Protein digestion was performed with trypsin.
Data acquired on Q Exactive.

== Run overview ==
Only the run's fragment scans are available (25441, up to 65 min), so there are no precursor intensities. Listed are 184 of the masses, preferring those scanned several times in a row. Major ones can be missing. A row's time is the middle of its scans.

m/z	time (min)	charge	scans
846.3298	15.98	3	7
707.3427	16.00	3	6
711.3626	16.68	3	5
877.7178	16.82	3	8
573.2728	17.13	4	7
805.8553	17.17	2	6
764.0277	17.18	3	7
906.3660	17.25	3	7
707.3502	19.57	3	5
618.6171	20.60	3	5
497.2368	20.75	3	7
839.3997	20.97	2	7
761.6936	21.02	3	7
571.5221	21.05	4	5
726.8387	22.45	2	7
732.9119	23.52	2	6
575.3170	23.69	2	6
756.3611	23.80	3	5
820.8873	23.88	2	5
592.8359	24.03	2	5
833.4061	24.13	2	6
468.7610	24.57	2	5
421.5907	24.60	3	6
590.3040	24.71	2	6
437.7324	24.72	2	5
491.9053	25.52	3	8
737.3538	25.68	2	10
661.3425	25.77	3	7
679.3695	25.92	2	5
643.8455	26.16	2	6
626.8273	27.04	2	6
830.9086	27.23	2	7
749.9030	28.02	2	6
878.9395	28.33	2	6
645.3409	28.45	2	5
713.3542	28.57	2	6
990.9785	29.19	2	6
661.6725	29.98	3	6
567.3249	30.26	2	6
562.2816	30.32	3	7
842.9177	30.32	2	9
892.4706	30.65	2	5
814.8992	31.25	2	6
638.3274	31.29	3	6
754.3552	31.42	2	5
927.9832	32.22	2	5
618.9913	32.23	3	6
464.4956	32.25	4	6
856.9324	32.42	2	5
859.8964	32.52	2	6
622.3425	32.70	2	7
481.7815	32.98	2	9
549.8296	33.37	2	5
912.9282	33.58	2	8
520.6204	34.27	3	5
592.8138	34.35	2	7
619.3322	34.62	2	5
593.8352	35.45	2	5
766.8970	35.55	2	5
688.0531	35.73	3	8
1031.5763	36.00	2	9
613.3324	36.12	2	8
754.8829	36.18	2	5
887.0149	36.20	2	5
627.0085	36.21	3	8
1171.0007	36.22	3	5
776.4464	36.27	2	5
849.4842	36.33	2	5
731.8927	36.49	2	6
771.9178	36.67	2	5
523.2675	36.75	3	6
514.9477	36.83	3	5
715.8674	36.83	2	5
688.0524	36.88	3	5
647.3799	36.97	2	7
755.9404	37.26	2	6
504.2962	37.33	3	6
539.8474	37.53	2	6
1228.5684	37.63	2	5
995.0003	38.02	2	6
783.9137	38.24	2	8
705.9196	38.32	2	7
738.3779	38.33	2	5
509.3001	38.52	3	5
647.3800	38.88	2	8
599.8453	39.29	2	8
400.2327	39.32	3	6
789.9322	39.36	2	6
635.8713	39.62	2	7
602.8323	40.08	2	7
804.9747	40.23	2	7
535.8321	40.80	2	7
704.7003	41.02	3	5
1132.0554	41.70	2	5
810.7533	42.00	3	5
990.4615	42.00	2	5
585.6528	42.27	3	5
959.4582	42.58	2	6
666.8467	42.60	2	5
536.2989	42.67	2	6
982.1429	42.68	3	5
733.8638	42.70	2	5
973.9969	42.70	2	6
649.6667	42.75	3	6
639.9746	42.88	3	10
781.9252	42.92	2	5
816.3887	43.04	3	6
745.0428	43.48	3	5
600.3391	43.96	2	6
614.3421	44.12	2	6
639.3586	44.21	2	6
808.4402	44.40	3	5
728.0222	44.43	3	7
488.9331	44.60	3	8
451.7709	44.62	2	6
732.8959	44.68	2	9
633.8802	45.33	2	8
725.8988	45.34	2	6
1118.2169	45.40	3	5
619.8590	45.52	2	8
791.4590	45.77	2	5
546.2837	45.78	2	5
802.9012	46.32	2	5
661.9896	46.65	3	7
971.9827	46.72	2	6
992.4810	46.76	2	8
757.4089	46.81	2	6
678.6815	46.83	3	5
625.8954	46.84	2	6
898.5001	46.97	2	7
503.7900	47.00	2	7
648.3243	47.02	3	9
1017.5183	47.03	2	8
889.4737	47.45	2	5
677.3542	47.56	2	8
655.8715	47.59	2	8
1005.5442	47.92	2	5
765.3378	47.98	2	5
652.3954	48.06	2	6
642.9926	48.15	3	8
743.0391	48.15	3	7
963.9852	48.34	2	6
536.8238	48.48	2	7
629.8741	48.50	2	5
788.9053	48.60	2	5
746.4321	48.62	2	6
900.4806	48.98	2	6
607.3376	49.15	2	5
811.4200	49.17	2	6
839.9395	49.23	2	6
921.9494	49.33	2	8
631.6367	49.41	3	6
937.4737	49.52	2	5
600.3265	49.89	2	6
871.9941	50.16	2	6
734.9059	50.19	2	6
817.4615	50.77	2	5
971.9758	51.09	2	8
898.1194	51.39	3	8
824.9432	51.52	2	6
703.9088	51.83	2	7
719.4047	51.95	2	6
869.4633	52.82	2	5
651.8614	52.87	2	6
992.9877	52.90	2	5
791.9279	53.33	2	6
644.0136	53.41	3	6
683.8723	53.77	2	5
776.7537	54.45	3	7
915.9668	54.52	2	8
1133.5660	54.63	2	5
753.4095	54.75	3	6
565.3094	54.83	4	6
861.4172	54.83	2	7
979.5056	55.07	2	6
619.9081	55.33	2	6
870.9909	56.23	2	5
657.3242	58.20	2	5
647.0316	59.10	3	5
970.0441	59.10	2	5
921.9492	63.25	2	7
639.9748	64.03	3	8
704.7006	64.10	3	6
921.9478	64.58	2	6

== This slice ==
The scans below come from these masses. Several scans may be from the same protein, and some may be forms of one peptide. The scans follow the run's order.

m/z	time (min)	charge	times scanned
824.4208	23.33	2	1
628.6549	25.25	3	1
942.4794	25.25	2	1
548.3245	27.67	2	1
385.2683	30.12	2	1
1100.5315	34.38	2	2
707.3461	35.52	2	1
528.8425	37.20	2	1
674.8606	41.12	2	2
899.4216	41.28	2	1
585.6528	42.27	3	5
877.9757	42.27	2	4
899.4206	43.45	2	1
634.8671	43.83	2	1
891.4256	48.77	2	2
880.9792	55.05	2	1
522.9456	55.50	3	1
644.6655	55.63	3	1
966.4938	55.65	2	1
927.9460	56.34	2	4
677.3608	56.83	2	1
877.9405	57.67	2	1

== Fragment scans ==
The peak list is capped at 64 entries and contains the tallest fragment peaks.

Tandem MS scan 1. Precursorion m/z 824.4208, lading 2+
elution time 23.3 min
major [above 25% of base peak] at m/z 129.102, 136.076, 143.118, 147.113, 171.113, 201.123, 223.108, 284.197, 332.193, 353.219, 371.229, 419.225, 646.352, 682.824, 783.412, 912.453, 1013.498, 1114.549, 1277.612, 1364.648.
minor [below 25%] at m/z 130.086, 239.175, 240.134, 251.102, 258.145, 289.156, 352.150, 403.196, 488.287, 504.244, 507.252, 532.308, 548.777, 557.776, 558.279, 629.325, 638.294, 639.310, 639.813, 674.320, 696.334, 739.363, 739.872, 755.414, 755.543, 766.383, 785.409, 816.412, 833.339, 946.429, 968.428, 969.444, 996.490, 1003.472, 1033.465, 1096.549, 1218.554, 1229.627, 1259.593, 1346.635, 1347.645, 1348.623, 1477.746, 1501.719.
Shortlist:
1. GLISYTTEHNLSGQK, very high, 99%
Fragment assignments: y1-H2O 129.102, y1-NH3 130.086, Imm-Y 136.076, a2 143.118, y1 147.113, b2 171.113, internal IS 201.123, internal SY-CO 223.108, internal SY 251.102, y2-NH3 258.145, b3 284.197, y3 332.193, internal SYT 352.150, b4-H2O 353.219, b4 371.229, y4 419.225, y9²⁺ 507.252, y5 532.308, y10-H2O²⁺ 548.777, y10²⁺ 557.776, y10²⁺ 13C 558.279, y6-NH3 629.325, y11²⁺ 639.310, y6 646.352, y12-NH3²⁺ 674.320, y12²⁺ 682.824, y13²⁺ 739.363, y7-NH3 766.383, y7 783.412, y8 912.453, y9 1013.498, y10-H2O 1096.549, y10 1114.549, b11 1229.627, y11-H2O 1259.593, y11 1277.612, y12-H2O 1346.635, y12 1364.648, b14 1501.719

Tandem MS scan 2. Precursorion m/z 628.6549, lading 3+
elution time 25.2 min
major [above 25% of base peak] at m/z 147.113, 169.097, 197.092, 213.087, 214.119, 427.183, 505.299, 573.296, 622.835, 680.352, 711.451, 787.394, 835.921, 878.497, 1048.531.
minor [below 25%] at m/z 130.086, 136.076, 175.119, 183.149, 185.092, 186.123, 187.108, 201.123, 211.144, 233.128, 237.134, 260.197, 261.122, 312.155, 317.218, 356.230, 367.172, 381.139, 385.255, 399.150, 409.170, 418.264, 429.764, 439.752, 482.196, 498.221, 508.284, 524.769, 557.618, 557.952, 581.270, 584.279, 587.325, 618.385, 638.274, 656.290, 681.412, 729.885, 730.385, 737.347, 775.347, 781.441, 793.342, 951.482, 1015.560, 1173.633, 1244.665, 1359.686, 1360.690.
Shortlist:
1. VNPDVDAGTHPYISTGLK, very high, 99%
Fragment assignments: y1-NH3 130.086, Imm-Y 136.076, y1 147.113, internal PD-CO 185.092, a2 186.123, b2-NH3 197.092, y4-NH3²⁺ 201.123, internal PD 213.087, b2 214.119, internal PY-CO 233.128, y2 260.197, internal PY 261.122, internal PDV 312.155, y3 317.218, internal AGTH 367.172, b4-NH3 409.170, y4 418.264, internal PDVD 427.183, y8²⁺ 439.752, internal PDVDA 498.221, y5 505.299, y9²⁺ 508.284, y16³⁺ 557.618, y16³⁺ 13C 557.952, y11²⁺ 587.325, y6 618.385, y12²⁺ 622.835, y13²⁺ 680.352, y14²⁺ 729.885, y14²⁺ 13C 730.385, y7 781.441, y15²⁺ 787.394, y16²⁺ 835.921, y8 878.497, y9 1015.560, y11 1173.633, y12 1244.665, y13 1359.686, y13 13C 1360.690

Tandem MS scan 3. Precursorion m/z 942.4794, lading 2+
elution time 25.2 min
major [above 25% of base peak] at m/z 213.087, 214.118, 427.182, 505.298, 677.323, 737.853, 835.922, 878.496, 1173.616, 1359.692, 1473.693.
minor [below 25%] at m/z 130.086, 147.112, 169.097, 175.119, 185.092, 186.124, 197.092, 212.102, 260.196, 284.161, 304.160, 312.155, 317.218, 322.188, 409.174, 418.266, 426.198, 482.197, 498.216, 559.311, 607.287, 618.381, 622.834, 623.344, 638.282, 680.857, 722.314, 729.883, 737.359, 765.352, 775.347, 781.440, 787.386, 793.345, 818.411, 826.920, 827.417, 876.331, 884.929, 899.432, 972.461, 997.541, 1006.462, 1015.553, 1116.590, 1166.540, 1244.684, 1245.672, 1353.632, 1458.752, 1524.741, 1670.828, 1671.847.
Same neutral mass as scan 2, in a different charge state and at about the same time. Recurring here: scan 2's y8, y9, y11, y12²⁺, y13, y14²⁺, y15²⁺ and y16²⁺.
Shortlist:
1. VNPDVDAGTHPYISTGLK, very high, 99%
Fragment assignments: y1-NH3 130.086, y1 147.112, internal PD-CO 185.092, a2 186.124, b2-NH3 197.092, internal NP 212.102, internal PD 213.087, b2 214.118, y2 260.196, internal PDV 312.155, y3 317.218, b4-NH3 409.174, y4 418.266, b4 426.198, internal PDVD 427.182, internal PDVDA 498.216, y5 505.298, y6 618.381, y12²⁺ 622.834, y14²⁺ 729.883, y7 781.440, y15²⁺ 787.386, y16-H2O²⁺ 826.920, y16-NH3²⁺ 827.417, y16²⁺ 835.922, y8 878.496, y9-H2O 997.541, b10 1006.462, y9 1015.553, y10 1116.590, y11 1173.616, y13 1359.692, y14 1458.752, y16 1670.828

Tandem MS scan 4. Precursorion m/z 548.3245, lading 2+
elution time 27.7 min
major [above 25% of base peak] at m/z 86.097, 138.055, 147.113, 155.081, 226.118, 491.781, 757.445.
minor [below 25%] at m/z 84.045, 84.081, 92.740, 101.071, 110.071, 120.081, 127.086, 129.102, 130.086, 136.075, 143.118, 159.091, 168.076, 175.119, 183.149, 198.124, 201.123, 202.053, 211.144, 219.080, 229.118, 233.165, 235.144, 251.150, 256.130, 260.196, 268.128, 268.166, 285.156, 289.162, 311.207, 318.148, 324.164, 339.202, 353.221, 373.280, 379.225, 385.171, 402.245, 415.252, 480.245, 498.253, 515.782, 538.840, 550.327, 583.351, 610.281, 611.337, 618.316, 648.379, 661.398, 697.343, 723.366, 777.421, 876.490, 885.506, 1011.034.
Shortlist:
1. LPGAPGTELIK, very high, 99%
Fragment assignments: Imm-E-H2O 84.045, Imm-K-NH3 84.081, Imm-L/I 86.097, internal PG-CO 127.086, y1-H2O 129.102, y1-NH3 130.086, y1 147.113, internal PG 155.081, a2 183.149, b2 211.144, internal PGA 226.118, internal PGT 256.130, y2 260.196, b3 268.166, a4 311.207, b4 339.202, y3 373.280, y7²⁺ 379.225, internal PGTE 385.171, y10²⁺ 491.781, internal PGTEL 498.253, internal PGTELI 611.337, b8 723.366, y7 757.445, y9 885.506

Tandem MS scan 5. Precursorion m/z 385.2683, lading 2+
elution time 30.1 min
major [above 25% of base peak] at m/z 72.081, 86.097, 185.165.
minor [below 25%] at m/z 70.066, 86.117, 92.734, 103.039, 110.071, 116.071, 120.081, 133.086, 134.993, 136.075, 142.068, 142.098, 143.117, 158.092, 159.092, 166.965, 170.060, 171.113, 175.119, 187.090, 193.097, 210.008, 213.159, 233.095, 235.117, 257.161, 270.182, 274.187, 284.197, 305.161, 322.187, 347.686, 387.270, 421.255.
Shortlist:
1. VLGLIVR, very low, 15%
2. VIGLIVR, very low, 15%
Mass alone cannot separate the I and L versions.
Fragment assignments, taking the likeliest candidate: Imm-V 72.081, Imm-L/I 86.097, internal LG-CO 143.117, y1-NH3 158.092, internal LG 171.113, y1 175.119, a2 185.165, b2 213.159, y2-NH3 257.161, b3 270.182, y2 274.187, internal LGL 284.197, y3 387.270

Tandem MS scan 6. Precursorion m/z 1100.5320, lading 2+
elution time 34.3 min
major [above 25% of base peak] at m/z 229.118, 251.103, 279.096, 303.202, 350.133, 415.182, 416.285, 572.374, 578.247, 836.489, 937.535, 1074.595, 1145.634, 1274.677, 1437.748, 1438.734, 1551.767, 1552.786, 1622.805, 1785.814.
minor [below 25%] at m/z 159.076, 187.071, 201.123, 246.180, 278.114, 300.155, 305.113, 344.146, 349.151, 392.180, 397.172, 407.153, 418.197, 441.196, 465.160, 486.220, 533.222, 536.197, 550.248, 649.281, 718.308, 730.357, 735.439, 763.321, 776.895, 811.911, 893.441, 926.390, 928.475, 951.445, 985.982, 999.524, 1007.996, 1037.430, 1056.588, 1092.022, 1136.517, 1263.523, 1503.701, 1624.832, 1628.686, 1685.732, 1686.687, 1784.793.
Shortlist:
1. ADIDYANYEAHTTYGVIGVK, very high, 99%
Fragment assignments: a2 159.076, b2 187.071, internal DI-CO 201.123, internal DI 229.118, y2 246.180, internal DY-CO 251.103, internal NY 278.114, internal DY 279.096, b3 300.155, y3 303.202, internal DID 344.146, internal YAN 349.151, internal DYA 350.133, internal IDY 392.180, b4-H2O 397.172, internal NYE 407.153, b4 415.182, y4 416.285, a5 550.248, y6 572.374, b5 578.247, b6 649.281, y7 735.439, b7 763.321, y15²⁺ 811.911, y8 836.489, y16²⁺ 893.441, b8 926.390, y9 937.535, b9-H2O 1037.430, y10-H2O 1056.588, y10 1074.595, parent-NH3²⁺ 1092.022, y11 1145.634, b11 1263.523, y12 1274.677, y13 1437.748, y14 1551.767, y15 1622.805, b14 1628.686, b16 1784.793

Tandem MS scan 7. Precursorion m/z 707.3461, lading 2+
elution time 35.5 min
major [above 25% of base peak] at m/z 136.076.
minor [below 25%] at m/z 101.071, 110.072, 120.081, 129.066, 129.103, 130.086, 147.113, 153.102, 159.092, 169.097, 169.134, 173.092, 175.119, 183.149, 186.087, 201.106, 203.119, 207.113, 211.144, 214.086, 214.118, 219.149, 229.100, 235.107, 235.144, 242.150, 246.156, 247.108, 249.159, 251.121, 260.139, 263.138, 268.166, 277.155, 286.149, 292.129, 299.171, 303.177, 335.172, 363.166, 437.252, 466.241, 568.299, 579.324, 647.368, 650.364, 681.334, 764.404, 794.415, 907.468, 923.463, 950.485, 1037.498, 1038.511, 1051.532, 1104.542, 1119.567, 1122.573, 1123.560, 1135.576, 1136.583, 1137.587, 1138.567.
Shortlist:
1. GAYATWNALYGAR, very high, 99%
Fragment assignments: a2 101.071, b2 129.066, Imm-Y 136.076, Imm-W 159.092, internal AT 173.092, y1 175.119, internal NA 186.087, internal AY-CO 207.113, internal AY 235.107, y2 246.156, internal LY-CO 249.159, internal LY 277.155, y3-NH3 286.149, b3 292.129, internal NAL 299.171, y3 303.177, a4 335.172, b4 363.166, y4 466.241, y5 579.324, y6 650.364, y7 764.404, y8 950.485, y9 1051.532, y10 1122.573

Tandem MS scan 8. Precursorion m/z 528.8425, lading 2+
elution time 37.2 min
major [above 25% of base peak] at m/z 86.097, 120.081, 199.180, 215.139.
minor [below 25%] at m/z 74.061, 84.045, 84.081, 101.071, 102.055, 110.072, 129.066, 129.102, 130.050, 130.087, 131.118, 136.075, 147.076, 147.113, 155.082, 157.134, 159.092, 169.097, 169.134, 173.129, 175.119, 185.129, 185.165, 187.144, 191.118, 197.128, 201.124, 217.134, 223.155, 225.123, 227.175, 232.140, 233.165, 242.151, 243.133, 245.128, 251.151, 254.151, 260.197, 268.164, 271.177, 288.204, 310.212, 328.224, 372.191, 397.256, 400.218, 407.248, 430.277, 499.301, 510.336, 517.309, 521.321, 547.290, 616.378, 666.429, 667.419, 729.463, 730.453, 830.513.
Shortlist:
1. LITLVSAAIR, very high, 99%
Fragment assignments: Imm-T 74.061, Imm-L/I 86.097, internal AI-CO 157.134, y1 175.119, internal AI 185.129, internal IT-CO 187.144, internal IT-H2O 197.128, a2 199.180, internal IT 215.139, b2 227.175, y2-NH3 271.177, y2 288.204, b3-H2O 310.212, b3 328.224, y8-NH3²⁺ 407.248, y4 430.277, y5-H2O 499.301, y5 517.309, y6 616.378, y7 729.463, y8 830.513

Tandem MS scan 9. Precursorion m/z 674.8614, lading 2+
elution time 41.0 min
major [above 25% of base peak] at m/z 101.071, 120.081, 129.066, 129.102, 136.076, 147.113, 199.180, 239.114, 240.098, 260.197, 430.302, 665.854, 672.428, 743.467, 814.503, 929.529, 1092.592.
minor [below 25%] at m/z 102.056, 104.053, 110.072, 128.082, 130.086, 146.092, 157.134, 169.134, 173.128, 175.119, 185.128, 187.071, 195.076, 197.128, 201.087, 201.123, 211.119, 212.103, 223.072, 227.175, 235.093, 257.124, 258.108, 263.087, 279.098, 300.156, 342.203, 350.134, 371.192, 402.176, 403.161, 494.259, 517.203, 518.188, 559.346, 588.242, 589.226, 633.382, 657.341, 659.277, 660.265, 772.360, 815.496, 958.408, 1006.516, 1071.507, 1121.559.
Shortlist:
1. QQYDAALEGLLK, very high, 99%
Fragment assignments: a1 101.071, Imm-E 102.056, y1-H2O 129.102, y1-NH3 130.086, Imm-Y 136.076, y1 147.113, internal AL-CO 157.134, internal AL 185.128, internal DA 187.071, internal LL-CO 199.180, internal LL 227.175, b2-H2O 239.114, b2-NH3 240.098, b2 257.124, internal DAA 258.108, y2 260.197, internal YD 279.098, internal LEG 300.156, internal YDA 350.134, internal DAAL 371.192, b3-H2O 402.176, b3-NH3 403.161, y4 430.302, b4-H2O 517.203, b4-NH3 518.188, y5 559.346, b5-H2O 588.242, b5-NH3 589.226, b6-H2O 659.277, b6-NH3 660.265, parent-H2O²⁺ 665.854, y6 672.428, y7 743.467, b7-H2O 772.360, y8 814.503, y9 929.529, b10-H2O 1071.507, y10 1092.592

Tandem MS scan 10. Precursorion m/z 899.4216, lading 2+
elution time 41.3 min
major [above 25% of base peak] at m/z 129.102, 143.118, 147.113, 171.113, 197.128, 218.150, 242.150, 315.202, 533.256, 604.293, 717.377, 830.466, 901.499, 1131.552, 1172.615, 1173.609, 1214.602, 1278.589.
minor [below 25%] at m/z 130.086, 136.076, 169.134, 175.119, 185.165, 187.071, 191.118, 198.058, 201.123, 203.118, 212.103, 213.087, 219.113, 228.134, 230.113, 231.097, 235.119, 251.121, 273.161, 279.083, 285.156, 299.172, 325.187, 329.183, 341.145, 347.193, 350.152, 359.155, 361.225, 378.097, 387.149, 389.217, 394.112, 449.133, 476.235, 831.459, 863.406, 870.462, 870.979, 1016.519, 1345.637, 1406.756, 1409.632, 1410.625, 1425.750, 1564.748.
Shortlist:
1. AVAFMM[Oxidation]DDALLAGEEAK, very high, 99%
Fragment assignments: y1-H2O 129.102, y1-NH3 130.086, a2 143.118, y1 147.113, b2 171.113, internal DA 187.071, internal AF-CO 191.118, y2-NH3 201.123, y2 218.150, internal AF 219.113, b3 242.150, internal MM[Oxidation] 279.083, y3-H2O 329.183, y3 347.193, internal AFM 350.152, a4 361.225, internal M[Oxidation]DD 378.097, internal AGEE 387.149, b4 389.217, internal MM[Oxidation]D 394.112, internal M[Oxidation]DDA 449.133, y4 476.235, y5 533.256, y6 604.293, y7 717.377, y8 830.466, y9 901.499, y10 1016.519, y11 1131.552, y12 1278.589, y13-CH4SO 1345.637, y13 1409.632, y13 13C 1410.625

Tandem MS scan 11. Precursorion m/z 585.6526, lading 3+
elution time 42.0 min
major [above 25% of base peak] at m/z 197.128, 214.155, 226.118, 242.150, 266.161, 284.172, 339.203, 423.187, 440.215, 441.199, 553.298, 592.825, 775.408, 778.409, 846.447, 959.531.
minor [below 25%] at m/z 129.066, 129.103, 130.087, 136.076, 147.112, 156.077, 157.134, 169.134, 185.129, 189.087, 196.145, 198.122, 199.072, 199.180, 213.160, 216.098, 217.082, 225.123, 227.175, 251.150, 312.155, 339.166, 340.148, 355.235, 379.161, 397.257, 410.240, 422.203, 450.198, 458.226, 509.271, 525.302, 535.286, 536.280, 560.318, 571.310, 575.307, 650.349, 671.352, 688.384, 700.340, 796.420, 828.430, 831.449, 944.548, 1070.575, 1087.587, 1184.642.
Shortlist:
1. QIDTLPQIASQYLHK, very high, 99%
Fragment assignments: y1-H2O 129.103, y1-NH3 130.087, Imm-Y 136.076, y1 147.112, internal IA-CO 157.134, internal IA 185.129, internal DT-CO 189.087, internal PQ-CO 198.122, internal DT-H2O 199.072, a2 214.155, internal SQ 216.098, internal DT 217.082, b2-NH3 225.123, internal PQ 226.118, b2 242.150, internal LH 251.150, y2-H2O 266.161, y2 284.172, b3-H2O 339.166, internal LPQ 339.203, b3-NH3 340.148, internal SQY 379.161, y3 397.257, internal PQIA 410.240, b4-H2O 440.215, b4-NH3 441.199, internal ASQY 450.198, b4 458.226, b5-H2O 553.298, y4 560.318, b5 571.310, y10²⁺ 592.825, b6-H2O 650.349, y5-NH3 671.352, y5 688.384, y6 775.408, b7-H2O 778.409, b7 796.420, y7-H2O 828.430, y7 846.447, y8 959.531, y9 1087.587, y10 1184.642

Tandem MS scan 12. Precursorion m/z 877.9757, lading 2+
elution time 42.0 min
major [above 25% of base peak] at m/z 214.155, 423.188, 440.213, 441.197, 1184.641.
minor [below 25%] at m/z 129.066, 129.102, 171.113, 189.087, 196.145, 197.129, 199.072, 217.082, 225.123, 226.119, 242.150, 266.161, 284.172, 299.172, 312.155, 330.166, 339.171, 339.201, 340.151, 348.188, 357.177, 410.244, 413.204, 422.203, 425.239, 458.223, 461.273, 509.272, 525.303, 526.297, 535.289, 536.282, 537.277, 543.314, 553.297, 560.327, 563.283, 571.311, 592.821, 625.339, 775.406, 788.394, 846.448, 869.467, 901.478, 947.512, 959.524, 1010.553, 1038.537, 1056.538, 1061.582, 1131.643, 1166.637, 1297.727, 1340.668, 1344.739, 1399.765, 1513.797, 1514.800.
Same neutral mass as scan 11, in a different charge state and at about the same time. Recurring here: that scan's b5, y2, y4, y6, y7, y8, y10 and y10²⁺.
Shortlist:
1. QIDTLPQIASQYLHK, very high, 99%
Fragment assignments: y1-H2O 129.102, internal DT-CO 189.087, internal DT-H2O 199.072, a2 214.155, internal DT 217.082, b2-NH3 225.123, internal PQ 226.119, b2 242.150, y2-H2O 266.161, y2 284.172, internal IDT-H2O 312.155, internal IDT 330.166, b3-H2O 339.171, internal LPQ 339.201, b3-NH3 340.151, b3 357.177, b4-H2O 440.213, b4-NH3 441.197, b4 458.223, y9-H2O²⁺ 535.289, a5 543.314, b5-H2O 553.297, y4 560.327, b5 571.311, y10²⁺ 592.821, y6 775.406, y7 846.448, parent-NH3²⁺ 869.467, y8 959.524, y10-H2O 1166.637, y10 1184.641, y11 1297.727, b12-H2O 1340.668, y13 1513.797

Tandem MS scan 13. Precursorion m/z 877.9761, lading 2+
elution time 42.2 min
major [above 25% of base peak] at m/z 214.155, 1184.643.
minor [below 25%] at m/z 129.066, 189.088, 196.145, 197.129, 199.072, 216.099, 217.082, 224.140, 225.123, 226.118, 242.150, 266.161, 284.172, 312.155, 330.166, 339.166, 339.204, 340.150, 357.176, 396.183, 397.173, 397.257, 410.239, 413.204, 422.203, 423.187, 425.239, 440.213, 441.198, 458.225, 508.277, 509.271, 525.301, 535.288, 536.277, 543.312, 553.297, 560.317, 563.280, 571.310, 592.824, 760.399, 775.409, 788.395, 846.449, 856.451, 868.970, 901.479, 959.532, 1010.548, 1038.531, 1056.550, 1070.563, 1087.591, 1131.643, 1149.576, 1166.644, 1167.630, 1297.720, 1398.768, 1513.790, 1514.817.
Same precursor as scan 12 and at about the same time. The peaks in common include scan 12's y4, y6, y7, y8, y10, y10²⁺, y11 and y13.
Shortlist:
1. QIDTLPQIASQYLHK, very high, 99%
Fragment assignments: internal DT-CO 189.088, internal DT-H2O 199.072, a2 214.155, internal SQ 216.099, internal DT 217.082, b2-H2O 224.140, b2-NH3 225.123, internal PQ 226.118, b2 242.150, y2-H2O 266.161, y2 284.172, internal IDT-H2O 312.155, internal IDT 330.166, b3-H2O 339.166, internal LPQ 339.204, b3-NH3 340.150, b3 357.176, y3 397.257, internal PQIA 410.239, b4-H2O 440.213, b4-NH3 441.198, b4 458.225, y9-H2O²⁺ 535.288, a5 543.312, b5-H2O 553.297, y4 560.317, b5 571.310, y10²⁺ 592.824, y6 775.409, y7 846.449, parent-H2O²⁺ 868.970, y8 959.532, y9-NH3 1070.563, y9 1087.591, y10 1184.643, y11 1297.720, y12 1398.768, y13 1513.790

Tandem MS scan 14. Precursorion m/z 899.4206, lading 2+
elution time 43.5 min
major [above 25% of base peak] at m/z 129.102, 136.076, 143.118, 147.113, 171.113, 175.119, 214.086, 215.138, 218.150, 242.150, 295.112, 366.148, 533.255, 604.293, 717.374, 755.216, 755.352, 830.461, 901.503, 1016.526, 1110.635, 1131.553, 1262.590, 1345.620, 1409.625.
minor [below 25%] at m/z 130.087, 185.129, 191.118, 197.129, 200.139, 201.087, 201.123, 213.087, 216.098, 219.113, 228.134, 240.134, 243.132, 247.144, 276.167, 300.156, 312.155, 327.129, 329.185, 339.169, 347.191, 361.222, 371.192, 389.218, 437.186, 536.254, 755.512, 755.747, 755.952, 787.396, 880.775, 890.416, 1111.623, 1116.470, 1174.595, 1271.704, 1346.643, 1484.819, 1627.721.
Same precursor as scan 10, but 2 min later. A modification may sit on another residue here, which would move the fragments between the two sites. The peaks in common include that scan's y5, y6, y7, y8, y9, y10, y11 and y13.
Shortlist:
1. AVAFM[Oxidation]MDDALLAGEEAK, very high, 99%
Fragment assignments: y1-H2O 129.102, y1-NH3 130.087, a2 143.118, y1 147.113, b2 171.113, internal AL 185.129, internal AF-CO 191.118, y2-H2O 200.139, internal EA 201.087, y2-NH3 201.123, y2 218.150, internal AF 219.113, b3 242.150, internal FM[Oxidation] 295.112, internal DAL 300.156, y3-H2O 329.185, y3 347.191, a4 361.222, internal AFM[Oxidation] 366.148, internal LAGE 371.192, b4 389.218, y5 533.255, b5 536.254, y6 604.293, y7 717.374, y8 830.461, parent-H2O²⁺ 890.416, y9 901.503, y10 1016.526, y11 1131.553, y12 1262.590, y13-CH4SO 1345.620, y13 1409.625, y15 1627.721

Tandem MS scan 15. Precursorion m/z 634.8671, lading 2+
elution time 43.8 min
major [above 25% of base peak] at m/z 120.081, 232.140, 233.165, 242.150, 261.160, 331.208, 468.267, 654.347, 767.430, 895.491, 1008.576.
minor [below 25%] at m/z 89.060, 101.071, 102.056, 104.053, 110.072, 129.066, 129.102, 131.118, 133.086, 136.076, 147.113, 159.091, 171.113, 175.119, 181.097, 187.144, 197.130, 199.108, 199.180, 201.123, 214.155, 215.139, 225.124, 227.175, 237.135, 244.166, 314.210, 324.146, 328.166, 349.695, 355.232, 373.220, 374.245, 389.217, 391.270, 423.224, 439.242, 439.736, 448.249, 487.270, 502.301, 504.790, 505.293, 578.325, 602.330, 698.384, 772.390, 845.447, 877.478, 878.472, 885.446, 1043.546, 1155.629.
Shortlist:
1. IFLQLWHVGR, high, 95%
2. IFIQLWHVGR, very low, 5%
Mass alone cannot separate the I and L versions.
Fragment assignments, taking the likeliest candidate: Imm-Q 101.071, Imm-H 110.072, Imm-F 120.081, Imm-W 159.091, y1 175.119, internal LQ-CO 214.155, y2 232.140, a2 233.165, internal HV 237.135, internal LQ 242.150, b2 261.160, internal WH 324.146, y3 331.208, internal LQL 355.232, b3 374.245, internal FLQ 389.217, y7-NH3²⁺ 439.736, y7²⁺ 448.249, y4 468.267, b4 502.301, y8²⁺ 504.790, y9²⁺ 578.325, y5 654.347, y6 767.430, y7 895.491, y8 1008.576

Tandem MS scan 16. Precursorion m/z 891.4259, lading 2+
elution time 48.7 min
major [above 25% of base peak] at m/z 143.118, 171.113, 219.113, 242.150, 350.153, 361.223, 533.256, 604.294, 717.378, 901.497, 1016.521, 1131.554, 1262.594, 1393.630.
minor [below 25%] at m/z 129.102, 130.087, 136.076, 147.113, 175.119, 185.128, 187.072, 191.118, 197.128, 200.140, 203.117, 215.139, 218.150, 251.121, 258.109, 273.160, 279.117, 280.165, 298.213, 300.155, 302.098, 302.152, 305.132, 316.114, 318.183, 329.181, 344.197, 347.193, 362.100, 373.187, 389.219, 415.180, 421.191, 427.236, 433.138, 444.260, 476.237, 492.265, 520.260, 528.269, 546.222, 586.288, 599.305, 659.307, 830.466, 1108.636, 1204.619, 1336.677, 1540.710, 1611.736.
Relative to scan 14, the neutral mass is about 15.99 Da lighter. Recurring here: that scan's y5, y6, y7, y8, y9, y10, y11 and y12. Shifted by that mass: that scan's b5 to 520.260, y13 to 1393.630, y15 to 1611.736.
Shortlist:
1. AVAFMMDDALLAGEEAK, very high, 99%
Fragment assignments: y1-H2O 129.102, y1-NH3 130.087, a2 143.118, y1 147.113, b2 171.113, internal AL 185.128, internal DA 187.072, internal AF-CO 191.118, y2-H2O 200.140, y2 218.150, internal AF 219.113, b3 242.150, internal FM-CO 251.121, internal AGE 258.109, internal FM 279.117, internal ALL 298.213, internal DAL 300.155, internal DDA 302.098, internal GEE 316.114, internal VAF 318.183, y3-H2O 329.181, y3 347.193, internal AFM 350.153, a4 361.223, internal MDD 362.100, b4 389.219, internal DDAL 415.180, internal MDDA 433.138, y4 476.237, a5 492.265, b5 520.260, y5 533.256, y6-H2O 586.288, y6 604.294, y7 717.378, y8 830.466, y9 901.497, y10 1016.521, y11 1131.554, y12 1262.594, y13 1393.630, y14 1540.710, y15 1611.736

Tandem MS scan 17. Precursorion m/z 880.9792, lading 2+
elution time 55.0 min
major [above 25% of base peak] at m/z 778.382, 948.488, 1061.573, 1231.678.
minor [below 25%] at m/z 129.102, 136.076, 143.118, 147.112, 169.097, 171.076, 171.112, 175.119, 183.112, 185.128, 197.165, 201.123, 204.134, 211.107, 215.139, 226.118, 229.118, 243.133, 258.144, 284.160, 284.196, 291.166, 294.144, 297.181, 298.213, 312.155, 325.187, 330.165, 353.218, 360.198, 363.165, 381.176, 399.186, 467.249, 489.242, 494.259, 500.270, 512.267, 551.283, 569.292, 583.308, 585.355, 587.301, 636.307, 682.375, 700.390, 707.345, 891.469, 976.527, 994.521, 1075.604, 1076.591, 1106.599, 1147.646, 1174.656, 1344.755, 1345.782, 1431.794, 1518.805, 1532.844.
Shortlist:
1. EVTSLGLLGIAAFEGQR, very high, 99%
Fragment assignments: internal LG-CO 143.118, internal LG 171.112, y1 175.119, internal IA 185.128, a2 201.123, b2-H2O 211.107, b2 229.118, internal SLG 258.144, internal LGL 284.196, b3-H2O 312.155, b3 330.165, y3 360.198, b4-H2O 399.186, y4 489.242, b5-H2O 512.267, b6-H2O 569.292, b6 587.301, y5 636.307, b7-H2O 682.375, b7 700.390, y6 707.345, y7 778.382, y8 891.469, y9 948.488, y10 1061.573, y11 1174.656, y12 1231.678, y13 1344.755, y14 1431.794, y15 1532.844

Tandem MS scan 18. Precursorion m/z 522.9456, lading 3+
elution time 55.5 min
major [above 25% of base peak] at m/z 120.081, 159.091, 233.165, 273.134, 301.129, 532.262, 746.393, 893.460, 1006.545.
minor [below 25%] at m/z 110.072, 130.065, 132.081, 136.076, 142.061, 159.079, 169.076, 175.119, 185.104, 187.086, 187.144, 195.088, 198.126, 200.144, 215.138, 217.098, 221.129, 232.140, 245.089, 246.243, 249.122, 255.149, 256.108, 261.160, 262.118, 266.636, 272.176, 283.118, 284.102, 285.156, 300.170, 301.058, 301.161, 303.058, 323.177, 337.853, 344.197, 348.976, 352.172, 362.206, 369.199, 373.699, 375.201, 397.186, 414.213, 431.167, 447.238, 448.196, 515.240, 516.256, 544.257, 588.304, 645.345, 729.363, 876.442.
Shortlist:
1. LFNWLFTIYHGR, very high, 99%
Fragment assignments: Imm-H 110.072, Imm-F 120.081, Imm-Y 136.076, Imm-W 159.091, y1 175.119, y3²⁺ 185.104, internal TI-CO 187.144, internal HG 195.088, internal TI 215.138, internal FT-CO 221.129, y2 232.140, a2 233.165, internal FT 249.122, b2 261.160, internal FN 262.118, y4²⁺ 266.636, internal WL-CO 272.176, internal NW-CO 273.134, internal WL 300.170, internal NW 301.129, y5²⁺ 323.177, internal LFT-H2O 344.197, y3-NH3 352.172, internal LFT 362.206, y3 369.199, y6²⁺ 373.699, b3 375.201, internal NWL 414.213, y7²⁺ 447.238, internal FNW 448.196, y4-NH3 515.240, y4 532.262, b4-NH3 544.257, y9-NH3²⁺ 588.304, y5 645.345, y6-NH3 729.363, y6 746.393, y7-NH3 876.442, y7 893.460, y8 1006.545

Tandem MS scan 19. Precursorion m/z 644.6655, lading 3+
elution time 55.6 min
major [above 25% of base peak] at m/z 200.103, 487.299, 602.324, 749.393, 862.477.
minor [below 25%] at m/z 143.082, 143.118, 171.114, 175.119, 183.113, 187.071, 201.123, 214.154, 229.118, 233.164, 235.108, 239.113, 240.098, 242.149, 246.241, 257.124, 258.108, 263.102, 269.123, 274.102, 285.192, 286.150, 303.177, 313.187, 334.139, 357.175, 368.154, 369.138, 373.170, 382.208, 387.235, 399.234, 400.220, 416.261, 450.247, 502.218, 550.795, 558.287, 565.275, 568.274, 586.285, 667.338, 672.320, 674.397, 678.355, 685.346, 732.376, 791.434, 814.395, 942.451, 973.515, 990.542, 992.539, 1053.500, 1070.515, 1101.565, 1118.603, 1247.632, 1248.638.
Shortlist:
1. AAGLSGEVEQQLFDALQR, very high, 99%
Fragment assignments: b2 143.082, internal GL-CO 143.118, internal GL 171.114, y1 175.119, internal LS-H2O 183.113, internal GE 187.071, b3 200.103, internal LS 201.123, internal QL-CO 214.154, internal EV 229.118, internal FD-CO 235.108, internal EQ-H2O 240.098, internal QL 242.149, internal QQ 257.124, internal EQ 258.108, internal FD 263.102, internal SGE 274.102, a4 285.192, y2-NH3 286.150, y2 303.177, b4 313.187, internal FDA 334.139, internal VEQ 357.175, internal SGEV 373.170, b5-H2O 382.208, y3-NH3 399.234, b5 400.220, y3 416.261, y4 487.299, y9-H2O²⁺ 550.795, a7 558.287, b7-H2O 568.274, b7 586.285, y5 602.324, b8-H2O 667.338, b8 685.346, y6 749.393, b9 814.395, y7 862.477, b10 942.451, y8-NH3 973.515, y8 990.542, b11 1070.515, y9-NH3 1101.565, y9 1118.603, y10 1247.632, y10 13C 1248.638

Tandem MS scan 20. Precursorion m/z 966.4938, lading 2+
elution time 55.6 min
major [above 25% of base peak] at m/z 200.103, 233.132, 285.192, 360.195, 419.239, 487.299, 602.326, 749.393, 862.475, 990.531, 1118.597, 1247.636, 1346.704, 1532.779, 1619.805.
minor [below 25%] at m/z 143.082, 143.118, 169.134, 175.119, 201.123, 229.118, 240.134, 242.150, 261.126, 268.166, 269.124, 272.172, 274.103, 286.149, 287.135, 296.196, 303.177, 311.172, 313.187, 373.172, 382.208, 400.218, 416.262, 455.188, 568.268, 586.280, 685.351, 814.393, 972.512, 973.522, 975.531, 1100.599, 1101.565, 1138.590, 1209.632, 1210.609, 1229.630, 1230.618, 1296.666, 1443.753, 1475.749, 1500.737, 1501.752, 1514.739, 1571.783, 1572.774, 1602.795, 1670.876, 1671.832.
Same neutral mass as scan 19, at another charge and at about the same time. Shared peaks include scan 19's y3, y4, y5, y6, y7, y8, y9 and y10.
Shortlist:
1. AAGLSGEVEQQLFDALQR, very high, 99%
Fragment assignments: b2 143.082, y1 175.119, b3 200.103, internal LS 201.123, internal EV 229.118, internal QL 242.150, internal SGE 274.103, a4 285.192, y2-NH3 286.149, y2 303.177, b4 313.187, internal SGEV 373.172, b5-H2O 382.208, b5 400.218, y3 416.262, y4 487.299, b7-H2O 568.268, b7 586.280, y5 602.326, b8 685.351, y6 749.393, b9 814.393, y7 862.475, y8 990.531, y9-NH3 1101.565, y9 1118.597, y10-H2O 1229.630, y10-NH3 1230.618, y10 1247.636, y11 1346.704, y12 1475.749, y13 1532.779, y14 1619.805

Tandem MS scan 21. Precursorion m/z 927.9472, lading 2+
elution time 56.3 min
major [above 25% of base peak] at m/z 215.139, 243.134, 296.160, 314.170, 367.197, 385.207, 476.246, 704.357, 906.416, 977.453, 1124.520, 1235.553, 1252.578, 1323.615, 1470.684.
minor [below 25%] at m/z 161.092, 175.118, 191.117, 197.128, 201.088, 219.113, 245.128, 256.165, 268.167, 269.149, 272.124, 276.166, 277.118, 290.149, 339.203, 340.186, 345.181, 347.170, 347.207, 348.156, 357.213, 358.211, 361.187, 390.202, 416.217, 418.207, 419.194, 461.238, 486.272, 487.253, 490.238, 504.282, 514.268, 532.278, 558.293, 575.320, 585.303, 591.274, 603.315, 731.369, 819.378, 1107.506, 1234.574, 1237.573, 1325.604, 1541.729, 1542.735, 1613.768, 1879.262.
Shortlist:
1. ELAAFAQFASDLDEATR, very high, 99%
Fragment assignments: y1 175.118, internal AF-CO 191.117, internal EA 201.088, a2 215.139, internal AF 219.113, b2 243.134, internal LAA 256.165, y2 276.166, internal AAF 290.149, b3-H2O 296.160, b3 314.170, internal FAQ 347.170, y3 347.207, a4 357.213, internal AAFA 361.187, b4-H2O 367.197, b4 385.207, internal AFAQ 418.207, y4 476.246, a5 504.282, b5-H2O 514.268, b5 532.278, a6 575.320, b6-H2O 585.303, y5 591.274, b6 603.315, y6 704.357, b7 731.369, y7 819.378, y8 906.416, y9 977.453, y10 1124.520, y11-H2O 1234.574, y11-NH3 1235.553, y11 1252.578, y12 1323.615, y13 1470.684, y14 1541.729

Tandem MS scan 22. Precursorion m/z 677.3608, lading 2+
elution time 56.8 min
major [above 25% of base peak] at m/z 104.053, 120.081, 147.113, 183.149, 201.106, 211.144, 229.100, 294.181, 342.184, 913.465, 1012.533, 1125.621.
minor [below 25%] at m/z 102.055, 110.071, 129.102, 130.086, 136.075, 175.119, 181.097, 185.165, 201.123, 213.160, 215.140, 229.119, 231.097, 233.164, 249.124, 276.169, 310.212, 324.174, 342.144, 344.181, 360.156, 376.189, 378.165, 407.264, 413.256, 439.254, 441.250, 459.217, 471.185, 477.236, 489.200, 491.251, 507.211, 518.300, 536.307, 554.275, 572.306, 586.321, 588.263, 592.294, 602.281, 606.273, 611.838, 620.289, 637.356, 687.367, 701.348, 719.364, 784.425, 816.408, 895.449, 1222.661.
Shortlist:
1. MPIVEFTELFK, very high, 99%
Fragment assignments: Imm-E 102.055, Imm-M 104.053, Imm-F 120.081, y1-H2O 129.102, y1-NH3 130.086, y1 147.113, internal PI-CO 183.149, internal IV-CO 185.165, a2 201.106, internal VE-CO 201.123, internal PI 211.144, internal IV 213.160, b2 229.100, internal VE 229.119, internal TE 231.097, internal FT 249.124, y2-H2O 276.169, y2 294.181, internal PIV 310.212, b3-H2O 324.174, b3 342.184, internal TEL 344.181, internal EFT-H2O 360.156, internal VEF 376.189, internal EFT 378.165, y3 407.264, a4 413.256, internal PIVE 439.254, b4 441.250, internal VEFT 477.236, internal FTEL 491.251, internal EFTE 507.211, y4-H2O 518.300, y4 536.307, internal PIVEF 586.321, y10²⁺ 611.838, y5 637.356, internal PIVEFT 687.367, y6 784.425, y7-H2O 895.449, y7 913.465, y8 1012.533, y9 1125.621, y10 1222.661

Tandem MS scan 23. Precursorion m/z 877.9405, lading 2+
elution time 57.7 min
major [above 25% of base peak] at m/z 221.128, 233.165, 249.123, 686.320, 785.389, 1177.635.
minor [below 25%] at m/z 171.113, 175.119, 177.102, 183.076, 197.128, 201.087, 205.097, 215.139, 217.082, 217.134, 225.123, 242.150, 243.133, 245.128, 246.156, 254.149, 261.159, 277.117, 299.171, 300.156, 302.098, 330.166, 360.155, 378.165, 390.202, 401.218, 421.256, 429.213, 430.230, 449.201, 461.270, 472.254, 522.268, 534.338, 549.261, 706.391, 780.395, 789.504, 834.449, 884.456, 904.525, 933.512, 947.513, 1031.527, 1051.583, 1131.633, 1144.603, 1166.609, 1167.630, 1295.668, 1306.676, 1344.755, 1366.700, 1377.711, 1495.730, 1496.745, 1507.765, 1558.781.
Shortlist:
1. TFEAEPFVQALFAER, very high, 99%
Fragment assignments: y1 175.119, a2 221.128, b2 249.123, internal VQA 299.171, b3-H2O 360.155, b3 378.165, b4 449.201, internal PFVQ 472.254, y4 522.268, y6 706.391, y7 834.449, y8 933.512, y10 1177.635, y11 1306.676, y12 1377.711

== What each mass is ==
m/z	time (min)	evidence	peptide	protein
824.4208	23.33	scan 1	GLISYTTEHNLSGQK	-
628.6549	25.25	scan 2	VNPDVDAGTHPYISTGLK	-
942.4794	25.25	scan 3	VNPDVDAGTHPYISTGLK	-
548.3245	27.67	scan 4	LPGAPGTELIK	-
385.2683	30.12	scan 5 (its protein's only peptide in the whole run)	VLGLIVR (only a guess)	malI, if the peptide is right (rests on one peptide)
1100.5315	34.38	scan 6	ADIDYANYEAHTTYGVIGVK	-
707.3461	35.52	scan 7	GAYATWNALYGAR	-
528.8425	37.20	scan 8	LITLVSAAIR	-
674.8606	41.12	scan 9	QQYDAALEGLLK	-
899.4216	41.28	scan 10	AVAFMM[Oxidation]DDALLAGEEAK	-
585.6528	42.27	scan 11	QIDTLPQIASQYLHK	-
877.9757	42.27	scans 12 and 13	QIDTLPQIASQYLHK	-
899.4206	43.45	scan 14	AVAFM[Oxidation]MDDALLAGEEAK	-
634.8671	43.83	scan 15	IFLQLWHVGR	-
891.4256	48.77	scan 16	AVAFMMDDALLAGEEAK	-
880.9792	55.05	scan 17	EVTSLGLLGIAAFEGQR	-
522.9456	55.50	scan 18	LFNWLFTIYHGR	-
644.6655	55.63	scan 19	AAGLSGEVEQQLFDALQR	-
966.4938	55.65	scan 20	AAGLSGEVEQQLFDALQR	-
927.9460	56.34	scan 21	ELAAFAQFASDLDEATR	-
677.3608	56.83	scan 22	MPIVEFTELFK	-
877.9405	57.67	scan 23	TFEAEPFVQALFAER	-